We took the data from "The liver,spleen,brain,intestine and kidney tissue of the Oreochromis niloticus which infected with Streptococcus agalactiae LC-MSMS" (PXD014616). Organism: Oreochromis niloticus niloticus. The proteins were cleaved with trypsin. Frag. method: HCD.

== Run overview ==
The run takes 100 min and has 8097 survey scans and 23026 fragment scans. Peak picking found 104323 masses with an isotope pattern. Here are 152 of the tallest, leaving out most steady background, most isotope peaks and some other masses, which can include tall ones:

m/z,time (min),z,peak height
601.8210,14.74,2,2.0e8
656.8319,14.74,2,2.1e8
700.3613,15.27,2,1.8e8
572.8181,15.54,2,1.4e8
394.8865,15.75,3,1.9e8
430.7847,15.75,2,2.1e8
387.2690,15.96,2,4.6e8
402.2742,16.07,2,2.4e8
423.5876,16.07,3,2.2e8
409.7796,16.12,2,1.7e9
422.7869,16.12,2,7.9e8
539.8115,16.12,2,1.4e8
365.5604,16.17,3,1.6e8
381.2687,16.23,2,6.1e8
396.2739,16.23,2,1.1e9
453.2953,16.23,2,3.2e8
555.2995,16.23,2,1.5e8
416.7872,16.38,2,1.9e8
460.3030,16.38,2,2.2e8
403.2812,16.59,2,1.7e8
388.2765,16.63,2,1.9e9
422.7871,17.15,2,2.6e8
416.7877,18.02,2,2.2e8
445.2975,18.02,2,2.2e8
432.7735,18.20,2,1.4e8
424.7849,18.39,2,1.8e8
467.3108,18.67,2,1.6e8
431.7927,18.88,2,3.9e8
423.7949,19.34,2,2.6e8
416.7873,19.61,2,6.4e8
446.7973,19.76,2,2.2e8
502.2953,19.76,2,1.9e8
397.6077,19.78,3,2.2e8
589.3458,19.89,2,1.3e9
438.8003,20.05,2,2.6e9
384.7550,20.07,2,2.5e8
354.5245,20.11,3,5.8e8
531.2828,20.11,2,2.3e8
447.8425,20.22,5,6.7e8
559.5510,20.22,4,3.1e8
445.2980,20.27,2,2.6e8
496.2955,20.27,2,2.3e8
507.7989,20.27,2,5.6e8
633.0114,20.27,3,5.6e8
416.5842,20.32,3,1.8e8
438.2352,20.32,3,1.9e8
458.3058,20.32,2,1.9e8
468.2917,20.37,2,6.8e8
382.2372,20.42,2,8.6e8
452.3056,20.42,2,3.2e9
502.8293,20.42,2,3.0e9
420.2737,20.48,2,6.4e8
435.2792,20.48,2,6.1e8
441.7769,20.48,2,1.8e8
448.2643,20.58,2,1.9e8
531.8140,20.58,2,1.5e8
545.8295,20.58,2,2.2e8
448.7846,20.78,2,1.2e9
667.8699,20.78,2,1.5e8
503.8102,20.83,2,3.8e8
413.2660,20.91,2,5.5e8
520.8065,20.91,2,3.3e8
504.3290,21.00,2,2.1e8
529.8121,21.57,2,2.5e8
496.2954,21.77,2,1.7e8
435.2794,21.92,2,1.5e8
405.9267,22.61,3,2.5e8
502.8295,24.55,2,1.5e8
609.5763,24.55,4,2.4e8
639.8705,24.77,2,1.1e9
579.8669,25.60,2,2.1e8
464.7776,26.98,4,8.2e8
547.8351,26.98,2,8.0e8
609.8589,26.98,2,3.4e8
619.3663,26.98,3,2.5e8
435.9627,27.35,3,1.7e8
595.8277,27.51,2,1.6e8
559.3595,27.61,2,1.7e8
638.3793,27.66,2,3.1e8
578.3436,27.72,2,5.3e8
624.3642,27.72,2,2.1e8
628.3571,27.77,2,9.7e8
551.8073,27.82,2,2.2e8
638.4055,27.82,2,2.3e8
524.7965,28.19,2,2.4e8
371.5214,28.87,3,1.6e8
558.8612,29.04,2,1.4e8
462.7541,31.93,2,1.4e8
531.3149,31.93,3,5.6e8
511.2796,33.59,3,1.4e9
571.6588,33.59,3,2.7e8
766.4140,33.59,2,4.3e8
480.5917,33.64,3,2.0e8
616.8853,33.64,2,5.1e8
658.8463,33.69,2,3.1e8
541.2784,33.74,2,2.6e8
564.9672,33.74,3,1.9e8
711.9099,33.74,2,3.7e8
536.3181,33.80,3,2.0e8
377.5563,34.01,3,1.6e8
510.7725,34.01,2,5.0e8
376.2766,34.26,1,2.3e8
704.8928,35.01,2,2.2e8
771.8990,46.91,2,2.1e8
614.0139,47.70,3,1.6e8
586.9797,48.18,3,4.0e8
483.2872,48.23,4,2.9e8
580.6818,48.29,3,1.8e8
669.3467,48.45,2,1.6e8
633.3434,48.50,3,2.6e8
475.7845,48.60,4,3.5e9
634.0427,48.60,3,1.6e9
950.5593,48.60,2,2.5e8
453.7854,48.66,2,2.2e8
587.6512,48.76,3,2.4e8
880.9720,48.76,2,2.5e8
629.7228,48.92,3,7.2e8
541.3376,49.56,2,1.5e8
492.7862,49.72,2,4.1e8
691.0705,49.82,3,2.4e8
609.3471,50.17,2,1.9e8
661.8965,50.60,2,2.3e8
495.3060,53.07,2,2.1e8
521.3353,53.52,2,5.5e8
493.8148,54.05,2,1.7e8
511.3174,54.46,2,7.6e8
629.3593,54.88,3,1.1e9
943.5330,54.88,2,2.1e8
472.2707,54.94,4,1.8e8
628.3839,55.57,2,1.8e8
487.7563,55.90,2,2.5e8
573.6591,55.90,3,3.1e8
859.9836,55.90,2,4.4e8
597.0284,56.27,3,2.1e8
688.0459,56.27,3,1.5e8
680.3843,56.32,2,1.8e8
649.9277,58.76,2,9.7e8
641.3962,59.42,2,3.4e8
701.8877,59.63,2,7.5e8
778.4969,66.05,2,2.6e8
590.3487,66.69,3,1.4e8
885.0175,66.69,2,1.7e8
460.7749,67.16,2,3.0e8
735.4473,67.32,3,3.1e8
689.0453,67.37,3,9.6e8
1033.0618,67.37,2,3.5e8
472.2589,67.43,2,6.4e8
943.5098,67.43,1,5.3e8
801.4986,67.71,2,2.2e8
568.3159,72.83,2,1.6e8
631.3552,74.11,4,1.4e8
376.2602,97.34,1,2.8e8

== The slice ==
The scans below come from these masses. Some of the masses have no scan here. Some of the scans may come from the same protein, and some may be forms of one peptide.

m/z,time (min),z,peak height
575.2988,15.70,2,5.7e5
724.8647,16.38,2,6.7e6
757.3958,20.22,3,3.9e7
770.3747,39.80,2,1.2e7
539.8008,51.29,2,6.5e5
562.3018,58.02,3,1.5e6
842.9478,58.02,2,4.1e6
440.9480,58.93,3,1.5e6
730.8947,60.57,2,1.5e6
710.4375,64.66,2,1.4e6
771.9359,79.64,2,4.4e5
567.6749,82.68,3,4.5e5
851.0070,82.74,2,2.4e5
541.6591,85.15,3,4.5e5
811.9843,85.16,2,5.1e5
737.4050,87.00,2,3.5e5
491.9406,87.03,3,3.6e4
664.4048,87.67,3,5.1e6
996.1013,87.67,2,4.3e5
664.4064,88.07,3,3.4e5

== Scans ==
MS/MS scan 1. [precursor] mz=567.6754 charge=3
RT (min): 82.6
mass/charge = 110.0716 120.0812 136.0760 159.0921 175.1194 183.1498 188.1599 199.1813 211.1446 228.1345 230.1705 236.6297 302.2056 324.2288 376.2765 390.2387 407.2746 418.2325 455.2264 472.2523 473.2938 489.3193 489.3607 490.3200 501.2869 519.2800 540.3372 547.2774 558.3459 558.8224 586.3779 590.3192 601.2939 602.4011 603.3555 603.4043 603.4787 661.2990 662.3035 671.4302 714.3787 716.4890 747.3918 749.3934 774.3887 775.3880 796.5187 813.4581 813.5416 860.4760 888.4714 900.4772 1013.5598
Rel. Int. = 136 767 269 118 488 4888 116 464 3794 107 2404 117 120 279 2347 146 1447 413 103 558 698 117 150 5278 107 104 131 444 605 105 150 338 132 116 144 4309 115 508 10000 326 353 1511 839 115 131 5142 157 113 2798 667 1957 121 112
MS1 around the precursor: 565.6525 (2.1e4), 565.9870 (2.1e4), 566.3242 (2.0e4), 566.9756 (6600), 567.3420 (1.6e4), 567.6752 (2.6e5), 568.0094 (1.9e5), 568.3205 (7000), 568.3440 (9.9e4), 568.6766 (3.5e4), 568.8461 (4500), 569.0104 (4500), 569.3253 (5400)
Peak annotations:
m/z 183.1498: internal-IP-CO
m/z 211.1446: internal-IP
m/z 228.1345: internal-IN
m/z 230.1705: cleaved tag
m/z 302.2056: y3^2
m/z 324.2288: internal-LIP
m/z 376.2765: y1
m/z 390.2387: a2
m/z 407.2746: y5^2
m/z 418.2325: b2
m/z 473.2938: y2-NH3
m/z 490.3200: y2
m/z 519.2800: a3
m/z 547.2774: b3
m/z 586.3779: y3-NH3
m/z 603.4043: y3
m/z 662.3035: b4
m/z 716.4890: y4
m/z 747.3918: a5
m/z 775.3880: b5
m/z 796.5187: y5-NH3
m/z 813.5416: y5
m/z 860.4760: a6
m/z 888.4714: b6
Peptide matches:
  [TMT6plex]-GMEDLIPLINK[TMT6plex] (prob. 0.99)

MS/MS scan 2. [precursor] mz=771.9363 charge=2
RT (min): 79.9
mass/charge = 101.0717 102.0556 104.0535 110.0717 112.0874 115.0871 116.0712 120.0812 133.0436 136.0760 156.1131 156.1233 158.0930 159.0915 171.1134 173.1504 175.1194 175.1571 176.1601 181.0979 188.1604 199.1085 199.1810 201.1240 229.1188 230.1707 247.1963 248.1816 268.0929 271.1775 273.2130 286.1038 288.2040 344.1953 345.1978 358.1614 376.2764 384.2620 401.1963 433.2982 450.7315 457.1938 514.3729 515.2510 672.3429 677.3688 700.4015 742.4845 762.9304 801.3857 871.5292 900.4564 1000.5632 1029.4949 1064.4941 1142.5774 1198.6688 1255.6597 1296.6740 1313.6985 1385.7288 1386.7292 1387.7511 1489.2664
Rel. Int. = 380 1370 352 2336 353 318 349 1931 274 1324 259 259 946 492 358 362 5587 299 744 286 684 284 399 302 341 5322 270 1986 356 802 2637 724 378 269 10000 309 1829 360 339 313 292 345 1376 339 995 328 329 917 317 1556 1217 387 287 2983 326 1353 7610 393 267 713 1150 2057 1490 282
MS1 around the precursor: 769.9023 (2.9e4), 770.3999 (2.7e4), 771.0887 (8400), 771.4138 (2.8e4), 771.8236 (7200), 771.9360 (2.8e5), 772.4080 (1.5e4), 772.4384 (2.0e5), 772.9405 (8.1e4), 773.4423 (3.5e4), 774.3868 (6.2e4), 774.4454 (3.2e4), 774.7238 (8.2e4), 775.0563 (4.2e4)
Peak annotations:
m/z 102.0556: imm E
m/z 112.0874: imm R-NH3
m/z 158.0930: y1-NH3
m/z 171.1134: internal-PT-CO
m/z 175.1194: y1
m/z 181.0979: internal-PT-H2O
m/z 199.1085: internal-PT
m/z 201.1240: internal-EV-CO
m/z 229.1188: internal-EV
m/z 230.1707: cleaved tag
m/z 271.1775: y2-NH3
m/z 288.2040: y2
m/z 345.1978: b1
m/z 358.1614: internal-EEV
m/z 384.2620: y3-NH3
m/z 457.1938: internal-PTEE
m/z 514.3729: y4
m/z 672.3429: b4
m/z 742.4845: y6
m/z 762.9304: precursor-H2O^2
m/z 801.3857: b5
m/z 871.5292: y7
m/z 900.4564: b6
m/z 1000.5632: y8
m/z 1029.4949: b7
m/z 1142.5774: b8
m/z 1198.6688: y10
m/z 1255.6597: b9
Peptide matches:
  [TMT6plex]-DPTEEVEILLR (prob. 0.99)

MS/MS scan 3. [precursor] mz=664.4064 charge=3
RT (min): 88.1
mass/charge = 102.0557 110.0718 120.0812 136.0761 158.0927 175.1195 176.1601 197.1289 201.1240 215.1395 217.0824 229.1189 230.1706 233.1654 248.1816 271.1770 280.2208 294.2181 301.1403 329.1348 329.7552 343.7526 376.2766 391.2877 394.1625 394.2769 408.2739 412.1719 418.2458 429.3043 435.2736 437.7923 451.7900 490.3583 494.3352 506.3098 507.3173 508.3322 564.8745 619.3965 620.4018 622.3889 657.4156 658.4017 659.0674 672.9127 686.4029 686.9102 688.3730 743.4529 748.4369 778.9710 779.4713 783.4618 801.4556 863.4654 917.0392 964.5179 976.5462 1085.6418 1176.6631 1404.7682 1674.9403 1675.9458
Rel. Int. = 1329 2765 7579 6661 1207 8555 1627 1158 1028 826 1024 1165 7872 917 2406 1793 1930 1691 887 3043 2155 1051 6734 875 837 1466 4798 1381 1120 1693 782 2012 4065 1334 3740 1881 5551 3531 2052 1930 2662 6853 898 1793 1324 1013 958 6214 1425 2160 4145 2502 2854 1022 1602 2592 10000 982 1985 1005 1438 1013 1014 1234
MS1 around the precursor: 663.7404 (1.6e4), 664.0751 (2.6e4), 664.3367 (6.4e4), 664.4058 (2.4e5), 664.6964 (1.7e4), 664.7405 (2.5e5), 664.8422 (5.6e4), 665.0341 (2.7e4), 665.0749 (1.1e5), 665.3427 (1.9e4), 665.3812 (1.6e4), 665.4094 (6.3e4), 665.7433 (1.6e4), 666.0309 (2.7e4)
Peak annotations:
m/z 102.0557: imm E
m/z 120.0812: imm F
m/z 158.0927: y1-NH3
m/z 175.1195: y1
m/z 201.1240: internal-SL
m/z 217.0824: internal-ES
m/z 229.1189: internal-VE
m/z 230.1706: cleaved tag
m/z 271.1770: y2-NH3
m/z 294.2181: b1^2
m/z 343.7526: b2^2
m/z 408.2739: b3^2
m/z 418.2458: y3-NH3
m/z 435.2736: y3
m/z 451.7900: b4^2
m/z 506.3098: y4
m/z 508.3322: b5^2
m/z 564.8745: b6^2
m/z 619.3965: y5
m/z 622.3889: b7^2
m/z 658.4017: precursor-H2O^3
m/z 686.9102: b8^2
m/z 743.4529: b9^2
m/z 748.4369: y6
m/z 778.9710: b10^2
m/z 779.4713: b10^2 iso1
m/z 863.4654: y7
m/z 976.5462: y8
m/z 1176.6631: y10
m/z 1404.7682: y12
Peptide matches:
  [TMT6plex]-K[TMT6plex]VESLLDEIAFLR (prob. 0.99)

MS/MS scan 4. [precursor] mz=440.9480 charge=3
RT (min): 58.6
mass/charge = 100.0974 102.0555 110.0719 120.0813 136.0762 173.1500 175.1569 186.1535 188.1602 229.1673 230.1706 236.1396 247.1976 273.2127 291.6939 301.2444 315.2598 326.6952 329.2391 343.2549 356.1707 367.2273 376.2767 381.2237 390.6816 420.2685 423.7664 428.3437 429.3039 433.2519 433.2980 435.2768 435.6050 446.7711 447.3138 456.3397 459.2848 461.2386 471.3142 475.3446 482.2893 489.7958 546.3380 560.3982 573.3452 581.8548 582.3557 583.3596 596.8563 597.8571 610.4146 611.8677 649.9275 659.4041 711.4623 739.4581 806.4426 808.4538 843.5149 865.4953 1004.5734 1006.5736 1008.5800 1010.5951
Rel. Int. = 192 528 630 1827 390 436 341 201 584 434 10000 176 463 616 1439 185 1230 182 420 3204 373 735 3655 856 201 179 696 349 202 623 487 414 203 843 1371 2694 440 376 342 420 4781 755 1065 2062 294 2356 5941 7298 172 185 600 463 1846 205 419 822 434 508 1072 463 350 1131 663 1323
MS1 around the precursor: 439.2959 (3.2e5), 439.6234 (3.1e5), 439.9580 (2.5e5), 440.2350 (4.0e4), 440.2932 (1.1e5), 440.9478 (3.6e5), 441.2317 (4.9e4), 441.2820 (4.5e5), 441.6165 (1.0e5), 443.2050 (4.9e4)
Peak annotations:
m/z 230.1706: cleaved tag
m/z 315.2598: a1
m/z 343.2549: b1
m/z 376.2767: y1
m/z 428.3437: a2
m/z 429.3039: y2-H2O
m/z 433.2519: y6^2
m/z 435.2768: precursor-NH3^3
m/z 447.3138: y2
m/z 456.3397: b2
m/z 489.7958: y7^2
m/z 560.3982: y3
m/z 865.4953: y6
Peptide matches:
  [TMT6plex]-LLASM[Oxidation]LAK[TMT6plex] (prob. 0.75)
  [TMT6plex]-HRTHLAK[TMT6plex] (prob. 0.15)
Another sequence also explains some of the peaks.

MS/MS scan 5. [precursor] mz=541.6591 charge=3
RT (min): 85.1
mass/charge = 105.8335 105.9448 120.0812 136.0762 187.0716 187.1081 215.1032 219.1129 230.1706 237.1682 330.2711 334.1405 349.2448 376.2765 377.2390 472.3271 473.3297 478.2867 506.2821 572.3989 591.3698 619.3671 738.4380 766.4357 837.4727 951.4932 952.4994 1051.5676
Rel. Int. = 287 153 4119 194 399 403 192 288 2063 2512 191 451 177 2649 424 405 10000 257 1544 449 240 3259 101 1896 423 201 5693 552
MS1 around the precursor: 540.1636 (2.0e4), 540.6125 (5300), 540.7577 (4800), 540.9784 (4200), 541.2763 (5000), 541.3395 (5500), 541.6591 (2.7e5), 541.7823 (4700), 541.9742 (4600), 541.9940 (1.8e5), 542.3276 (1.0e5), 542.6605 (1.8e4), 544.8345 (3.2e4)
Peak annotations:
m/z 120.0812: imm F
m/z 187.0716: internal-AD
m/z 187.1081: internal-DV-CO
m/z 215.1032: internal-DV
m/z 219.1129: internal-FA
m/z 230.1706: cleaved tag
m/z 237.1682: y2^2
m/z 334.1405: internal-FAD
m/z 349.2448: a1
m/z 376.2765: y1
m/z 377.2390: b1
m/z 473.3297: y2
m/z 478.2867: a2
m/z 506.2821: b2
m/z 572.3989: y3
m/z 591.3698: a3
m/z 619.3671: b3
m/z 738.4380: a4
m/z 766.4357: b4
m/z 837.4727: b5
m/z 952.4994: b6
m/z 1051.5676: b7
Peptide matches:
  [TMT6plex]-FELFADVVPK[TMT6plex] (prob. 0.99)

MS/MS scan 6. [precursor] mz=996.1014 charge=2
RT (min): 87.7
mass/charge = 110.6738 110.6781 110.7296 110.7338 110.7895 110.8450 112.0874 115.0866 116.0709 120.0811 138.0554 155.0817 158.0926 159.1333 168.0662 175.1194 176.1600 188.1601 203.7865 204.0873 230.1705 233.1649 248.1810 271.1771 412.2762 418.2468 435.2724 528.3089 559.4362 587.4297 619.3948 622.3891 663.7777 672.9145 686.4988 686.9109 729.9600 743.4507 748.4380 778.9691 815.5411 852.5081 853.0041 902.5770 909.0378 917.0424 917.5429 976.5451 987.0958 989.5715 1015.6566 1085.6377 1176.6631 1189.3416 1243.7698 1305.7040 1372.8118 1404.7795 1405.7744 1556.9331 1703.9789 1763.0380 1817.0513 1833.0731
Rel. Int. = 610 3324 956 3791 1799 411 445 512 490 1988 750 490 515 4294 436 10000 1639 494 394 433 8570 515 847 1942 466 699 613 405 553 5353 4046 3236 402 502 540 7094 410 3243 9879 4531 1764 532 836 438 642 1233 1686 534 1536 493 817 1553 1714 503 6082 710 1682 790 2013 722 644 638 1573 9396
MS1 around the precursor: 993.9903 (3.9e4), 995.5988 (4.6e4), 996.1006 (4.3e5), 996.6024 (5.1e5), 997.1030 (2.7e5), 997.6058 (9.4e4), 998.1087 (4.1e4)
The same neutral mass as scan 3, in a different charge state and at about the same time. The peaks in common include that scan's b10^2, y1, y3, y5, y6, y8, y10 and y12.
Peak annotations:
m/z 112.0874: imm R-NH3
m/z 120.0811: imm F
m/z 158.0926: y1-NH3
m/z 175.1194: y1
m/z 230.1705: cleaved tag
m/z 271.1771: y2-NH3
m/z 418.2468: y3-NH3
m/z 435.2724: y3
m/z 559.4362: a1
m/z 587.4297: b1
m/z 619.3948: y5
m/z 622.3891: b7^2
m/z 686.4988: b2
m/z 686.9109: b8^2
m/z 743.4507: b9^2
m/z 748.4380: y6
m/z 778.9691: b10^2
m/z 815.5411: b3
m/z 852.5081: b11^2
m/z 853.0041: b11^2 iso1
m/z 902.5770: b4
m/z 909.0378: b12^2
m/z 976.5451: y8
m/z 987.0958: precursor-H2O^2
m/z 1015.6566: b5
m/z 1176.6631: y10
m/z 1243.7698: b7
m/z 1305.7040: y11
m/z 1372.8118: b8
m/z 1404.7795: y12
m/z 1556.9331: b10
Peptide matches:
  [TMT6plex]-K[TMT6plex]VESLLDEIAFLR (prob. 0.99)

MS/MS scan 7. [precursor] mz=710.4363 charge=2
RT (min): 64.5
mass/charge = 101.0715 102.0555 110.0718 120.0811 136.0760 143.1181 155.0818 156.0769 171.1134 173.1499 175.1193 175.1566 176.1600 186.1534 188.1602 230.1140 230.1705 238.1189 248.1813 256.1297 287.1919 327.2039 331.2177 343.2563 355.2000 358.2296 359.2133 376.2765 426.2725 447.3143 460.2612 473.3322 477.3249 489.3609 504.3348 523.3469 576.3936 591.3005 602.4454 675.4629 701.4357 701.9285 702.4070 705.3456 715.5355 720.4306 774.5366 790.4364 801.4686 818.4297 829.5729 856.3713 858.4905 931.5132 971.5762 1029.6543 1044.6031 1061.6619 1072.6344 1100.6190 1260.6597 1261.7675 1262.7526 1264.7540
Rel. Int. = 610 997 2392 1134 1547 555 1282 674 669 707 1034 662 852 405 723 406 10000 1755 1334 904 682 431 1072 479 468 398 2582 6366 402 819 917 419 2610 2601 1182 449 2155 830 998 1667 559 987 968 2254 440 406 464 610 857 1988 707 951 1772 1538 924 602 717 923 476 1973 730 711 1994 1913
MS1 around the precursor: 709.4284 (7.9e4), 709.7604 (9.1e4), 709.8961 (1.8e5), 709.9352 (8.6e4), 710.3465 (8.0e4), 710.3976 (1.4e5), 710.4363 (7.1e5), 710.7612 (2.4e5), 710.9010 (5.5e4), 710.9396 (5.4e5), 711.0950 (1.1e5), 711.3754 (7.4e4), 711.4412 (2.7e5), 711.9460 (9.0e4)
Peak annotations:
m/z 102.0555: imm E
m/z 230.1705: cleaved tag
m/z 331.2177: a1
m/z 359.2133: b1
m/z 376.2765: y1
m/z 460.2612: b2
m/z 489.3609: y2
m/z 591.3005: b3
m/z 602.4454: y3
m/z 701.4357: precursor-H2O^2
m/z 701.9285: precursor-NH3^2
m/z 705.3456: b4
m/z 715.5355: y4
m/z 790.4364: a5
m/z 818.4297: b5
m/z 829.5729: y5
m/z 931.5132: b6
m/z 1044.6031: b7
m/z 1061.6619: y7
Peptide matches:
  [TMT6plex]-ETMNLILK[TMT6plex] (prob. 0.99)

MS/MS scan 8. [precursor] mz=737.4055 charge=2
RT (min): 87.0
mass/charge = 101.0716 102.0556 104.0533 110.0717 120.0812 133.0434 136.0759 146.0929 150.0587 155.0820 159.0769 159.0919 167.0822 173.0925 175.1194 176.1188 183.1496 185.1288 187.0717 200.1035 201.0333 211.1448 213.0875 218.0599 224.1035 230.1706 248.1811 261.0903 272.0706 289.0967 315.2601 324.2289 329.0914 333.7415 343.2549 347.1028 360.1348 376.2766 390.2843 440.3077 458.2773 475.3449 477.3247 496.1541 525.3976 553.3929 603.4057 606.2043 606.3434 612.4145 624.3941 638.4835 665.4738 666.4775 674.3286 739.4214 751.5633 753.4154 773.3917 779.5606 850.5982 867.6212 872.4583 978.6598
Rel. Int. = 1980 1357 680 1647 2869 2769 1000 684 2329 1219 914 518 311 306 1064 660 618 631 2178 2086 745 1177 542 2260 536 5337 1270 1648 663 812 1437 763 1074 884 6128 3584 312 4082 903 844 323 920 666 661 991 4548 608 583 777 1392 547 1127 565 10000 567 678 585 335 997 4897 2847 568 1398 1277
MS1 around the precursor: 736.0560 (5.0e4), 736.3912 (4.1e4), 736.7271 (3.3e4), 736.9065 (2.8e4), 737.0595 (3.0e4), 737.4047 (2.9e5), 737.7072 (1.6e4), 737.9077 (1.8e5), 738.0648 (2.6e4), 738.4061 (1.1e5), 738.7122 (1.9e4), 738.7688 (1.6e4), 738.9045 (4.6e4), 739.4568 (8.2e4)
Peak annotations:
m/z 101.0716: imm Q
m/z 102.0556: imm E
m/z 104.0533: imm M
m/z 133.0434: imm C(cam)
m/z 150.0587: y1
m/z 230.1706: cleaved tag
m/z 261.0903: y2-H2O
m/z 315.2601: a1
m/z 324.2289: internal-PII
m/z 329.0914: internal-C[Carbamidomethyl]GE-H2O
m/z 343.2549: b1
m/z 347.1028: internal-C[Carbamidomethyl]GE
m/z 360.1348: internal-AQC[Carbamidomethyl]
m/z 440.3077: b2
m/z 496.1541: y4
m/z 525.3976: a3
m/z 553.3929: b3
m/z 606.2043: y5-H2O
m/z 638.4835: a4
m/z 666.4775: b4
m/z 751.5633: a5
m/z 779.5606: b5
m/z 850.5982: b6
m/z 978.6598: b7
Peptide matches:
  [TMT6plex]-LPIIIAQC[Carbamidomethyl]GEM (prob. 0.99)

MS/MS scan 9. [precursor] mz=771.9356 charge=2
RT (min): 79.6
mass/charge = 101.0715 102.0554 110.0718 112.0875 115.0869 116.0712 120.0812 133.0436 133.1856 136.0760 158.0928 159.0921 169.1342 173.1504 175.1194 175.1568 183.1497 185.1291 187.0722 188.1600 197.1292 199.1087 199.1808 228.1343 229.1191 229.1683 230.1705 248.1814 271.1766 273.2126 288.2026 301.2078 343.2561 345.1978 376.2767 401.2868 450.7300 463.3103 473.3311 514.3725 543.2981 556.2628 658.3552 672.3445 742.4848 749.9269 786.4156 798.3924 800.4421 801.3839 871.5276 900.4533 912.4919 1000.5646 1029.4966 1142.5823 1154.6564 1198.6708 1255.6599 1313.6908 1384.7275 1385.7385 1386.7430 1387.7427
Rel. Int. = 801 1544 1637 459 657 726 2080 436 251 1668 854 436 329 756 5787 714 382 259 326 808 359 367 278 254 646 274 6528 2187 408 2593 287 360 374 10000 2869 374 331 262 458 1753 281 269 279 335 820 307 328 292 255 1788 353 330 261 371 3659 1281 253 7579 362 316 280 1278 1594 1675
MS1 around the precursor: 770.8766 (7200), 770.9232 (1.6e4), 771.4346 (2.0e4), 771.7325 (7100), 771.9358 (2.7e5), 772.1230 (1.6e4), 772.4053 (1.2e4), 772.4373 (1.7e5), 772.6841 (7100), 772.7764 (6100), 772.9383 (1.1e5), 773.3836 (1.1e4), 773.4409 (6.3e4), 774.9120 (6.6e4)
The same precursor as scan 2 and at about the same time. Shared peaks include scan 2's b9, y1, y2, y4, y6, y7, y8 and y10.
Peak annotations:
m/z 102.0554: imm E
m/z 112.0875: imm R-NH3
m/z 158.0928: y1-NH3
m/z 175.1194: y1
m/z 199.1087: internal-PT
m/z 229.1191: internal-EV
m/z 230.1705: cleaved tag
m/z 271.1766: y2-NH3
m/z 288.2026: y2
m/z 345.1978: b1
m/z 401.2868: y3
m/z 514.3725: y4
m/z 543.2981: b3
m/z 556.2628: internal-PTEEV
m/z 672.3445: b4
m/z 742.4848: y6
m/z 801.3839: b5
m/z 871.5276: y7
m/z 900.4533: b6
m/z 1000.5646: y8
m/z 1029.4966: b7
m/z 1142.5823: b8
m/z 1198.6708: y10
m/z 1255.6599: b9
Peptide matches:
  [TMT6plex]-DPTEEVEILLR (prob. 0.99)

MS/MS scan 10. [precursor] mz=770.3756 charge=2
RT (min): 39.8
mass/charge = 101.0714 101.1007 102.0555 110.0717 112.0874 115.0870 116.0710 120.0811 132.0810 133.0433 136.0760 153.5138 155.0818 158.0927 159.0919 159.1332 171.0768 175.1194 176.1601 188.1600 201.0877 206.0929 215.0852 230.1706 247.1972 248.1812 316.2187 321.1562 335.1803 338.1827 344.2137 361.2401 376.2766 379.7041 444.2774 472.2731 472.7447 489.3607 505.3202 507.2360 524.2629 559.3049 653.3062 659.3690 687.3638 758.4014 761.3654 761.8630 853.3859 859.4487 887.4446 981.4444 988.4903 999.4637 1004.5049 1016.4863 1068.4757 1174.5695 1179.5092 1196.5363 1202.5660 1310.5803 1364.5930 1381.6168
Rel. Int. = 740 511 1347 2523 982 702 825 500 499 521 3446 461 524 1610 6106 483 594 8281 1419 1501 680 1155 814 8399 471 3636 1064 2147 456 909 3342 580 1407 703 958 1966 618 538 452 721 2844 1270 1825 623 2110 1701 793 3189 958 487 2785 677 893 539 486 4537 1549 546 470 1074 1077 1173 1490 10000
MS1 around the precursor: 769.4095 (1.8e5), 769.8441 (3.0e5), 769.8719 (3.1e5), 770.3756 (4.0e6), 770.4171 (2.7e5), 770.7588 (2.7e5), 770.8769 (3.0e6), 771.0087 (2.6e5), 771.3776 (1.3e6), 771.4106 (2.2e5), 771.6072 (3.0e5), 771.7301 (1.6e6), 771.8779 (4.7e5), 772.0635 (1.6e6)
Peak annotations:
m/z 101.0714: imm Q
m/z 102.0555: imm E
m/z 112.0874: imm R-NH3
m/z 136.0760: imm Y
m/z 158.0927: y1-NH3
m/z 159.0919: imm W
m/z 175.1194: y1
m/z 201.0877: internal-AE
m/z 230.1706: cleaved tag
m/z 316.2187: a1
m/z 321.1562: y2-NH3
m/z 338.1827: y2
m/z 344.2137: b1
m/z 444.2774: a2
m/z 472.2731: b2
m/z 507.2360: y3-NH3
m/z 524.2629: y3
m/z 559.3049: b3
m/z 653.3062: y4
m/z 659.3690: a4
m/z 687.3638: b4
m/z 758.4014: b5
m/z 761.3654: precursor-H2O^2
m/z 761.8630: precursor-NH3^2
m/z 853.3859: y6
m/z 859.4487: a6
m/z 887.4446: b6
m/z 981.4444: y7
m/z 988.4903: a7
m/z 999.4637: b7-NH3
m/z 1016.4863: b7
m/z 1068.4757: y8
m/z 1174.5695: a8
m/z 1179.5092: y9-NH3
m/z 1196.5363: y9
m/z 1202.5660: b8
Peptide matches:
  [TMT6plex]-NQSQAEEWYR (prob. 0.99)

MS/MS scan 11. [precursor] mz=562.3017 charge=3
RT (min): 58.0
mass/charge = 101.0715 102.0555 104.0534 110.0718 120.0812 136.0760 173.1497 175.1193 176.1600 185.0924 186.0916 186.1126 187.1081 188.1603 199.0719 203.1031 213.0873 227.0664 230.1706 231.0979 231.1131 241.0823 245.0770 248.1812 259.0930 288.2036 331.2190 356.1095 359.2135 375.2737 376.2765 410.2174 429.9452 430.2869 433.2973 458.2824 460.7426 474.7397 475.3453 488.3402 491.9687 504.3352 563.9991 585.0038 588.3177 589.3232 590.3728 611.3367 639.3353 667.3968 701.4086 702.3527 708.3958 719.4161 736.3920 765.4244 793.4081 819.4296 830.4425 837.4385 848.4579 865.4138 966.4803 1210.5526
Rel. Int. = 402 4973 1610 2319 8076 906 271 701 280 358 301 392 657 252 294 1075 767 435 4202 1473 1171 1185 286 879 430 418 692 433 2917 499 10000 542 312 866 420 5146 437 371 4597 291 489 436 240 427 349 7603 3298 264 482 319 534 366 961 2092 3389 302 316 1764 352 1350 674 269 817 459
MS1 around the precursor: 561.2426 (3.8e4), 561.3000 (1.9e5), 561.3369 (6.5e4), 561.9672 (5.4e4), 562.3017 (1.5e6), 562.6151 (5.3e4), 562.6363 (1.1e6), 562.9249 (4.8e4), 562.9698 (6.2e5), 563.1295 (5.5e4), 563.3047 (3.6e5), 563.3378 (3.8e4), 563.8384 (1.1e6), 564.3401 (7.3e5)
Peak annotations:
m/z 102.0555: imm E
m/z 104.0534: imm M
m/z 120.0812: imm F
m/z 203.1031: internal-TE-CO
m/z 213.0873: internal-TE-H2O
m/z 227.0664: internal-ED-H2O
m/z 230.1706: cleaved tag
m/z 231.0979: internal-TE
m/z 241.0823: internal-EE-H2O
m/z 245.0770: internal-ED
m/z 259.0930: internal-EE
m/z 331.2190: a1
m/z 359.2135: b1
m/z 376.2765: y1
m/z 430.2869: a2
m/z 458.2824: b2
m/z 475.3453: y2
m/z 589.3232: b3
m/z 590.3728: y3
m/z 701.4086: y4-H2O
m/z 708.3958: a4
m/z 719.4161: y4
m/z 736.3920: b4
m/z 819.4296: b5-H2O
m/z 830.4425: y5-H2O
m/z 837.4385: b5
m/z 848.4579: y5
m/z 966.4803: b6
m/z 1210.5526: b8
Peptide matches:
  [TMT6plex]-EVMFTEEDVK[TMT6plex] (prob. 0.99)

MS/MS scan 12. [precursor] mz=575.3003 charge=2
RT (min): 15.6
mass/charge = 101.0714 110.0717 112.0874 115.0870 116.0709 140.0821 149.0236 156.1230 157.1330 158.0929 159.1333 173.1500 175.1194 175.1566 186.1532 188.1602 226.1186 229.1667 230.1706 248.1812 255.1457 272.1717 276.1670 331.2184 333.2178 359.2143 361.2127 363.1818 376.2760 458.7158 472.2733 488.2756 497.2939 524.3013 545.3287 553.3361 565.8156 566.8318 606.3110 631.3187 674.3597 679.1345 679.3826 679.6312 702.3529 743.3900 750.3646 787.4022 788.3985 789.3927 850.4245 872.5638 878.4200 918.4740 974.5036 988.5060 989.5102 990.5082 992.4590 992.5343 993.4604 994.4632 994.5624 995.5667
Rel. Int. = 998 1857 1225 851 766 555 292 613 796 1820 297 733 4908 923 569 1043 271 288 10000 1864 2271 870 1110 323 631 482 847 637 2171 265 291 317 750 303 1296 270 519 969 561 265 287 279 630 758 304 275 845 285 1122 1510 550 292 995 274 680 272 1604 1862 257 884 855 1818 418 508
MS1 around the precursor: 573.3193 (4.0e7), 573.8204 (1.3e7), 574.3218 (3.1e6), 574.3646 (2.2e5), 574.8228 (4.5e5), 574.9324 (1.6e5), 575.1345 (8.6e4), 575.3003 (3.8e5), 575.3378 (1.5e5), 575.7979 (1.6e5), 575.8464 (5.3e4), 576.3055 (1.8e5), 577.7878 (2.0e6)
Peak annotations:
m/z 101.0714: imm Q
m/z 112.0874: imm R-NH3
m/z 158.0929: y1-NH3
m/z 175.1194: y1
m/z 230.1706: cleaved tag
m/z 255.1457: y2-NH3
m/z 272.1717: y2
m/z 333.2178: a1
m/z 361.2127: b1
m/z 606.3110: b4
m/z 631.3187: y6
m/z 702.3529: y7
m/z 750.3646: b6
m/z 789.3927: y8
m/z 850.4245: a7
m/z 878.4200: b7
Peptide matches:
  [TMT6plex]-MSASSGQPR (prob. 0.99)

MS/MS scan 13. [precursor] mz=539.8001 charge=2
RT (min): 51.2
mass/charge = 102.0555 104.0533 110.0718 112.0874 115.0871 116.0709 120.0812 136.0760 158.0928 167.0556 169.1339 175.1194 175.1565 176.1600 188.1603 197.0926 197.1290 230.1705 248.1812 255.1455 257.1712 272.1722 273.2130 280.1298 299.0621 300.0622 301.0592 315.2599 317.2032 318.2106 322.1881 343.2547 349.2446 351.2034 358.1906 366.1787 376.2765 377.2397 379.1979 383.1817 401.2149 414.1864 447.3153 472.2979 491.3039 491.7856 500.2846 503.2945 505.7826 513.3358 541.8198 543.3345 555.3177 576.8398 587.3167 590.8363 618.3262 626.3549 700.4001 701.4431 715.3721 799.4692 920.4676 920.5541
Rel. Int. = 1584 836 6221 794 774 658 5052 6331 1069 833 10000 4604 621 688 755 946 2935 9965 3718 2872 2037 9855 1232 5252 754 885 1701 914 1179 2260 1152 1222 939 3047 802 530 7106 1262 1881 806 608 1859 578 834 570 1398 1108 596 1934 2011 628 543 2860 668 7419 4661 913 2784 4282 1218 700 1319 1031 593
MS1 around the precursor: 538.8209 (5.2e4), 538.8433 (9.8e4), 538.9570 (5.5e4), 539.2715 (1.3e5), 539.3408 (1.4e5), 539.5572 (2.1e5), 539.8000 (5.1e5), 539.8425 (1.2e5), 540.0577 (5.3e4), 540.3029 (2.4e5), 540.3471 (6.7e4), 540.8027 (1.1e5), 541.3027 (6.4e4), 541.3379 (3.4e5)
Peak annotations: no ion series assigned
Peptide matches: unidentified

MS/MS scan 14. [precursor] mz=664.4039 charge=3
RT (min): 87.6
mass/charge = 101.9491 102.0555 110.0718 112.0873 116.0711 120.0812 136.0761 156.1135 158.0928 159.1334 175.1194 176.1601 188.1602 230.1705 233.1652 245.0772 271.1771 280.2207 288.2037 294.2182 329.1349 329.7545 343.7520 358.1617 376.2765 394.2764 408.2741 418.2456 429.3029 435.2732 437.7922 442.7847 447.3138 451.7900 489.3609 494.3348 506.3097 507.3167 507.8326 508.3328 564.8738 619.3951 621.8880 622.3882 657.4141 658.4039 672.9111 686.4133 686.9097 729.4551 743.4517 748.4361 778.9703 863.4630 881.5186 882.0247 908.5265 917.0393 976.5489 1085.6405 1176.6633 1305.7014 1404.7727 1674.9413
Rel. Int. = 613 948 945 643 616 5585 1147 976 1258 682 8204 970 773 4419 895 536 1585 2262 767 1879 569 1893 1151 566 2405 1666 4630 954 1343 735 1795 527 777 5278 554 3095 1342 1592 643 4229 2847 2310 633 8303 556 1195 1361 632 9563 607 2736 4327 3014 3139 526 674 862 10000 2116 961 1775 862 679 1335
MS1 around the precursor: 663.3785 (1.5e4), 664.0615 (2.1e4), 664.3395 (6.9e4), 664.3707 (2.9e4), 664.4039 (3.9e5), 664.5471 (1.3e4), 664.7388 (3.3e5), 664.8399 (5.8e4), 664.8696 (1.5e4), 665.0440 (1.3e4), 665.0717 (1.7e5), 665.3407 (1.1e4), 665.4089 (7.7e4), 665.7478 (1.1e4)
The same neutral mass as scan 6, at another charge and at about the same time. Recurring here: scan 6's y1, y3, y5, y6, y8, y10, y11 and y12.
Peak annotations:
m/z 102.0555: imm E
m/z 112.0873: imm R-NH3
m/z 120.0812: imm F
m/z 158.0928: y1-NH3
m/z 175.1194: y1
m/z 230.1705: cleaved tag
m/z 245.0772: internal-DE
m/z 271.1771: y2-NH3
m/z 288.2037: y2
m/z 294.2182: b1^2
m/z 343.7520: b2^2
m/z 358.1617: internal-LDE
m/z 408.2741: b3^2
m/z 418.2456: y3-NH3
m/z 435.2732: y3
m/z 442.7847: b4-H2O^2
m/z 451.7900: b4^2
m/z 506.3097: y4
m/z 508.3328: b5^2
m/z 564.8738: b6^2
m/z 619.3951: y5
m/z 622.3882: b7^2
m/z 658.4039: precursor-H2O^3
m/z 686.9097: b8^2
m/z 743.4517: b9^2
m/z 748.4361: y6
m/z 778.9703: b10^2
m/z 863.4630: y7
m/z 976.5489: y8
m/z 1176.6633: y10
m/z 1305.7014: y11
m/z 1404.7727: y12
Peptide matches:
  [TMT6plex]-K[TMT6plex]VESLLDEIAFLR (prob. 0.99)

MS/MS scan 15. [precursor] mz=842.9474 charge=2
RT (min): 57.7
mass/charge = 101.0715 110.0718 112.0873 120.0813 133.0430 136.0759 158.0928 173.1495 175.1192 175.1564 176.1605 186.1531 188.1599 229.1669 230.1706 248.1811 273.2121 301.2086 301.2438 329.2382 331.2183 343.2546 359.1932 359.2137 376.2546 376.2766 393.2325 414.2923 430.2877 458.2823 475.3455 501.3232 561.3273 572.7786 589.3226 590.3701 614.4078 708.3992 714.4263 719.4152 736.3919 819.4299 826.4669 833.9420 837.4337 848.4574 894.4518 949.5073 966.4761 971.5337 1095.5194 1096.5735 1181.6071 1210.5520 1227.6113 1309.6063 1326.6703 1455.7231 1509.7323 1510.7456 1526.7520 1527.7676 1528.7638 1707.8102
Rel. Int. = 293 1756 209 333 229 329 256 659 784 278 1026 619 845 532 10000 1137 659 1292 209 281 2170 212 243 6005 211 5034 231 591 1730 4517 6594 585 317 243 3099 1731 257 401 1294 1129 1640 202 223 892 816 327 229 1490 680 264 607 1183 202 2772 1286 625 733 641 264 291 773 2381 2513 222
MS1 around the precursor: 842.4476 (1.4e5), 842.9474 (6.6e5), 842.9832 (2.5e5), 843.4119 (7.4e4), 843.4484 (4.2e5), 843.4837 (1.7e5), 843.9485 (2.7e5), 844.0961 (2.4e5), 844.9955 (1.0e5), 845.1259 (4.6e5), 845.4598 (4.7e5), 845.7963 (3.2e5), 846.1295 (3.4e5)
The same neutral mass as scan 11, at another charge and at about the same time. The peaks in common include scan 11's b5, b6, b8, y1, y2, y3, y4 and y5.
Peak annotations:
m/z 120.0813: imm F
m/z 230.1706: cleaved tag
m/z 331.2183: a1
m/z 359.2137: b1
m/z 376.2766: y1
m/z 430.2877: a2
m/z 458.2823: b2
m/z 475.3455: y2
m/z 561.3273: a3
m/z 589.3226: b3
m/z 590.3701: y3
m/z 708.3992: a4
m/z 719.4152: y4
m/z 736.3919: b4
m/z 819.4299: b5-H2O
m/z 833.9420: precursor-H2O^2
m/z 837.4337: b5
m/z 848.4574: y5
m/z 949.5073: y6
m/z 966.4761: b6
m/z 1095.5194: b7
m/z 1096.5735: y7
m/z 1210.5520: b8
m/z 1227.6113: y8
Peptide matches:
  [TMT6plex]-EVMFTEEDVK[TMT6plex] (prob. 0.99)

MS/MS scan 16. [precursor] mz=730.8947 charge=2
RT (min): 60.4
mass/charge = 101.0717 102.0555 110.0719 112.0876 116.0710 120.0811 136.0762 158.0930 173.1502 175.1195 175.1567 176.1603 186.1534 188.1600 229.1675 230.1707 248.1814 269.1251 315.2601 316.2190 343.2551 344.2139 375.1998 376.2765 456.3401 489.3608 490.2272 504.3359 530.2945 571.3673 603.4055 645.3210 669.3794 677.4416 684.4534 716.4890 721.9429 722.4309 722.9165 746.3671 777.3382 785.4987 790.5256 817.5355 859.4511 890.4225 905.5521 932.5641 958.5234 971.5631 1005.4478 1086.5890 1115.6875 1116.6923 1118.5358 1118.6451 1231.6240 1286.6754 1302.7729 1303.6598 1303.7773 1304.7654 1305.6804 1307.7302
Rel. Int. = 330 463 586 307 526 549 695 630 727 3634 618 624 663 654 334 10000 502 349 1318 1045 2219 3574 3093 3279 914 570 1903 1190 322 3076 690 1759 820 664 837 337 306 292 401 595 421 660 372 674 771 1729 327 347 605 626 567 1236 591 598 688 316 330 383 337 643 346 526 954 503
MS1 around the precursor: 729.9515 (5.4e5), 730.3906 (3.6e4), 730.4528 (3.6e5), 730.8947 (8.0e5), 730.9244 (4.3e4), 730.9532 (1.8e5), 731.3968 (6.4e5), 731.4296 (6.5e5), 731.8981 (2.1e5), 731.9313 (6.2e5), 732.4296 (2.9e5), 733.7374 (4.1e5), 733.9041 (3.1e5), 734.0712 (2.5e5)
Peak annotations:
m/z 102.0555: imm E
m/z 112.0876: imm R-NH3
m/z 158.0930: y1-NH3
m/z 175.1195: y1
m/z 230.1707: cleaved tag
m/z 315.2601: a1
m/z 343.2551: b1
m/z 375.1998: y3
m/z 456.3401: b2
m/z 490.2272: y4
m/z 571.3673: b3
m/z 684.4534: b4
m/z 777.3382: y7
m/z 785.4987: b5
m/z 890.4225: y8
m/z 971.5631: b7
m/z 1005.4478: y9
m/z 1086.5890: b8
m/z 1118.5358: y10
m/z 1286.6754: b10
Peptide matches:
  [TMT6plex]-LLDITADDAER (prob. 0.99)
Likely co-fragmented peptide: [TMT6plex]-NWDTLVQK[TMT6plex]/2 at m/z 731.43, with y1 376.2765, y2 504.3359, b2 530.2945, y3 603.4055, b3 645.3210, y4 716.4890, b4 746.3671, y5 817.5355, b5 859.4511, y6 932.5641, b6 958.5234, y7 1118.6451

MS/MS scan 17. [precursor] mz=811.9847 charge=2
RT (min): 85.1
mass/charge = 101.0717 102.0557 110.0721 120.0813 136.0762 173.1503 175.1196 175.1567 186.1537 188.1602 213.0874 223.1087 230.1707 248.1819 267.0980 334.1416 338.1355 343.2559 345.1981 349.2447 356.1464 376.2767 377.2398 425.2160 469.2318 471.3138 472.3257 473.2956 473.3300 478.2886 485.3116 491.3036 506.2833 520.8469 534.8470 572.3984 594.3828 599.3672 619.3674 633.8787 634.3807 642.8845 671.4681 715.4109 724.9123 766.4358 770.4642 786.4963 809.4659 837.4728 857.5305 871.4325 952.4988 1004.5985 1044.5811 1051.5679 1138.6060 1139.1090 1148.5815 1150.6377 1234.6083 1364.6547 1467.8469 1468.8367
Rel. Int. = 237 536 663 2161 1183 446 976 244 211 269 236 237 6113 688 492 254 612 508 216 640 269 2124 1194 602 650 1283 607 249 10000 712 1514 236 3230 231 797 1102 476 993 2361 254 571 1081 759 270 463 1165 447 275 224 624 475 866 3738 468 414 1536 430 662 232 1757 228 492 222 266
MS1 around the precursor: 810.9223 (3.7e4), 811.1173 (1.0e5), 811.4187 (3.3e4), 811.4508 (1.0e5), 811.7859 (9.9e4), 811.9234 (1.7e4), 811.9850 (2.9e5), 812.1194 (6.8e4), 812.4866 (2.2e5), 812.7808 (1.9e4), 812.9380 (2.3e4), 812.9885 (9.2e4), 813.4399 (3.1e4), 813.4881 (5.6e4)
The same neutral mass as scan 5, at another charge and at about the same time. The peaks in common include scan 5's b3, b4, b5, b6, b7, y1, y2 and y3.
Peak annotations:
m/z 102.0557: imm E
m/z 120.0813: imm F
m/z 230.1707: cleaved tag
m/z 334.1416: internal-FAD
m/z 349.2447: a1
m/z 376.2767: y1
m/z 377.2398: b1
m/z 473.3300: y2
m/z 478.2886: a2
m/z 506.2833: b2
m/z 572.3984: y3
m/z 619.3674: b3
m/z 671.4681: y4
m/z 766.4358: b4
m/z 786.4963: y5
m/z 837.4728: b5
m/z 857.5305: y6
m/z 952.4988: b6
m/z 1004.5985: y7
m/z 1051.5679: b7
m/z 1150.6377: b8
Peptide matches:
  [TMT6plex]-FELFADVVPK[TMT6plex] (prob. 0.99)

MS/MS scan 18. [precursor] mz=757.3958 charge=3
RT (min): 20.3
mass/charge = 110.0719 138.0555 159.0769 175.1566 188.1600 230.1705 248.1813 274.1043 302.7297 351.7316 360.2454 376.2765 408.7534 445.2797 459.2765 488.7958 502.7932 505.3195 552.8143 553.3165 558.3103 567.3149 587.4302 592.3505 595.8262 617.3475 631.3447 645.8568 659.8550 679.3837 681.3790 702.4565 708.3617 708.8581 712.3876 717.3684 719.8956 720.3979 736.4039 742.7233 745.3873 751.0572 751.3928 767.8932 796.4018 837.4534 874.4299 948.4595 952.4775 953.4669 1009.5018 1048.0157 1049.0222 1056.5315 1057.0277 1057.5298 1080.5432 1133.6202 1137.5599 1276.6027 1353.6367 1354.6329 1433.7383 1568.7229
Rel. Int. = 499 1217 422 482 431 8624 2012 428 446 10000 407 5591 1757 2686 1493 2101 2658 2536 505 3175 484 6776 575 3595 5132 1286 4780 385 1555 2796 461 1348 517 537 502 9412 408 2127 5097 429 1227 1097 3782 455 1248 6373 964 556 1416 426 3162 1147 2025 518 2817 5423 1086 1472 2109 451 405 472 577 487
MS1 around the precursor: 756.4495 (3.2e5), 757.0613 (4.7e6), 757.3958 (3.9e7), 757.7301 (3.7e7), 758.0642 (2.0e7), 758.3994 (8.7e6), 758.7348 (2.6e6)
Peak annotations:
m/z 159.0769: internal-TG
m/z 230.1705: cleaved tag
m/z 274.1043: internal-SEG
m/z 351.7316: b2^2
m/z 376.2765: y1
m/z 408.7534: b3^2
m/z 459.2765: b4^2
m/z 502.7932: b5^2
m/z 505.3195: y2
m/z 558.3103: b6-H2O^2
m/z 567.3149: b6^2
m/z 587.4302: b1
m/z 592.3505: y3
m/z 595.8262: b7^2
m/z 631.3447: b8^2
m/z 659.8550: b9^2
m/z 679.3837: y4
m/z 702.4565: b2
m/z 708.3617: b10-H2O^2
m/z 708.8581: b10-NH3^2
m/z 717.3684: b10^2
m/z 736.4039: y5
m/z 751.3928: precursor-H2O^3
m/z 767.8932: b11^2
m/z 796.4018: b12^2
m/z 837.4534: y6
m/z 874.4299: b14-H2O^2
m/z 952.4775: y7
m/z 1009.5018: y8
m/z 1080.5432: y9
m/z 1133.6202: b6
m/z 1137.5599: y10
m/z 1353.6367: y12
m/z 1354.6329: y12 iso1
m/z 1433.7383: b10
m/z 1568.7229: y14
Peptide matches:
  [TMT6plex]-K[TMT6plex]DNTSEGAGDTGSSEK[TMT6plex] (prob. 0.99)

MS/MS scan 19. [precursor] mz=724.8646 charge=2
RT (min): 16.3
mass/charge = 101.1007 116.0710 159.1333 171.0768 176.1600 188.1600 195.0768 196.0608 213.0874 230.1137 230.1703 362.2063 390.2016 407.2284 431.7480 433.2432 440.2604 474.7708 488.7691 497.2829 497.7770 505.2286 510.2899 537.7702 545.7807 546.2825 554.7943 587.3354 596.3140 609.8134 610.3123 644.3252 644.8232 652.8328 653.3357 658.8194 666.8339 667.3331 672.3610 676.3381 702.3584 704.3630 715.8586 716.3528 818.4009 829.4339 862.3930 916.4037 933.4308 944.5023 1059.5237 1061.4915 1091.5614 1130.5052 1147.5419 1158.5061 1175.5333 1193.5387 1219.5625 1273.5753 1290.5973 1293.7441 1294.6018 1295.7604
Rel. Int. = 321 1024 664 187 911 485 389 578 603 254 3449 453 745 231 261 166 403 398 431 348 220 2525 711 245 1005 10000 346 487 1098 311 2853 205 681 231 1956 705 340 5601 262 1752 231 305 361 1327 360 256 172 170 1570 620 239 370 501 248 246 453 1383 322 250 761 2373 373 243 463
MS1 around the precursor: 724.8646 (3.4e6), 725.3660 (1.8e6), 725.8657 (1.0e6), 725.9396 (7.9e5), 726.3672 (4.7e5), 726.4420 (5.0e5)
Peak annotations:
m/z 116.0710: y1
m/z 213.0874: y2-NH3
m/z 230.1137: y2
m/z 230.1703: cleaved tag
m/z 362.2063: a1
m/z 390.2016: b1
m/z 488.7691: b4^2
m/z 505.2286: b2
m/z 537.7702: b5-NH3^2
m/z 546.2825: b5^2
m/z 587.3354: internal-DK[TMT6plex]N
m/z 610.3123: b6^2
m/z 658.8194: b7-NH3^2
m/z 667.3331: b7^2
m/z 702.3584: internal-DK[TMT6plex]ND
m/z 715.8586: precursor-H2O^2
m/z 716.3528: precursor-NH3^2
m/z 944.5023: y6
m/z 1059.5237: y7
m/z 1091.5614: b5
Peptide matches:
  [TMT6plex]-C[Carbamidomethyl]DK[TMT6plex]NDQNP (prob. 0.80)
  anything else (prob. 0.20)

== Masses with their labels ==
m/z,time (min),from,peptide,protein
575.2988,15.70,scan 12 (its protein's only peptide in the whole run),[TMT6plex]-MSASSGQPR,WDHD1 (rests on one peptide)
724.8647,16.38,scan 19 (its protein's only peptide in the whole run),[TMT6plex]-C[Carbamidomethyl]DK[TMT6plex]NDQNP (uncertain),"SORD, if the peptide is right (rests on one peptide)"
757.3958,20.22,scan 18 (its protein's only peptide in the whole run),[TMT6plex]-K[TMT6plex]DNTSEGAGDTGSSEK[TMT6plex],hdgf (rests on one peptide)
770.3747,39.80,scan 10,[TMT6plex]-NQSQAEEWYR,neff1
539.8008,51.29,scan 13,unlabelled,-
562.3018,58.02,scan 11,[TMT6plex]-EVMFTEEDVK[TMT6plex],RPS6KA3
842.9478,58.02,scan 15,[TMT6plex]-EVMFTEEDVK[TMT6plex],RPS6KA3
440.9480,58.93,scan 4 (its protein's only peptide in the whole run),[TMT6plex]-LLASM[Oxidation]LAK[TMT6plex] (uncertain),"PRPSAP1, if the peptide is right (rests on one peptide)"
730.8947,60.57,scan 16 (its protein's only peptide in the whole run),[TMT6plex]-LLDITADDAER,SYF2 (rests on one peptide)
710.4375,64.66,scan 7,[TMT6plex]-ETMNLILK[TMT6plex],a variant or close relative of RPS6KA3
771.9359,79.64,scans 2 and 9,[TMT6plex]-DPTEEVEILLR,RPS6KA3
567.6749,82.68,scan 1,[TMT6plex]-GMEDLIPLINK[TMT6plex],dnm2a
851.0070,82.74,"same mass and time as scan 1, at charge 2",[TMT6plex]-GMEDLIPLINK[TMT6plex],dnm2a
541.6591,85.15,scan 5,[TMT6plex]-FELFADVVPK[TMT6plex],PPIH
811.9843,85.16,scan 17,[TMT6plex]-FELFADVVPK[TMT6plex],PPIH
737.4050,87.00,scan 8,[TMT6plex]-LPIIIAQC[Carbamidomethyl]GEM,PPIH
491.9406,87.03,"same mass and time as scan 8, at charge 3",[TMT6plex]-LPIIIAQC[Carbamidomethyl]GEM,PPIH
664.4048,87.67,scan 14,[TMT6plex]-K[TMT6plex]VESLLDEIAFLR,neff1
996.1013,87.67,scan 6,[TMT6plex]-K[TMT6plex]VESLLDEIAFLR,neff1
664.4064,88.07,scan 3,[TMT6plex]-K[TMT6plex]VESLLDEIAFLR,neff1

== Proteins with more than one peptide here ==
- Scans 2, 7, 9, 11 and 15: 3 peptides of Ribosomal protein S6 kinase (RPS6KA3, A0A669EEV3) or of its close relatives.
- Scans 3, 6, 10 and 14: 2 peptides of Neuronal intermediate filament family member 1 (neff1, I3KFU7). These scans cover residues 305-317 and 365-374 of its 605 residues.
- Scans 5, 8 and 17: 2 peptides of Peptidyl-prolyl cis-trans isomerase (PPIH, I3J129). These scans cover residues 29-38 and 174-184 of its 184 residues.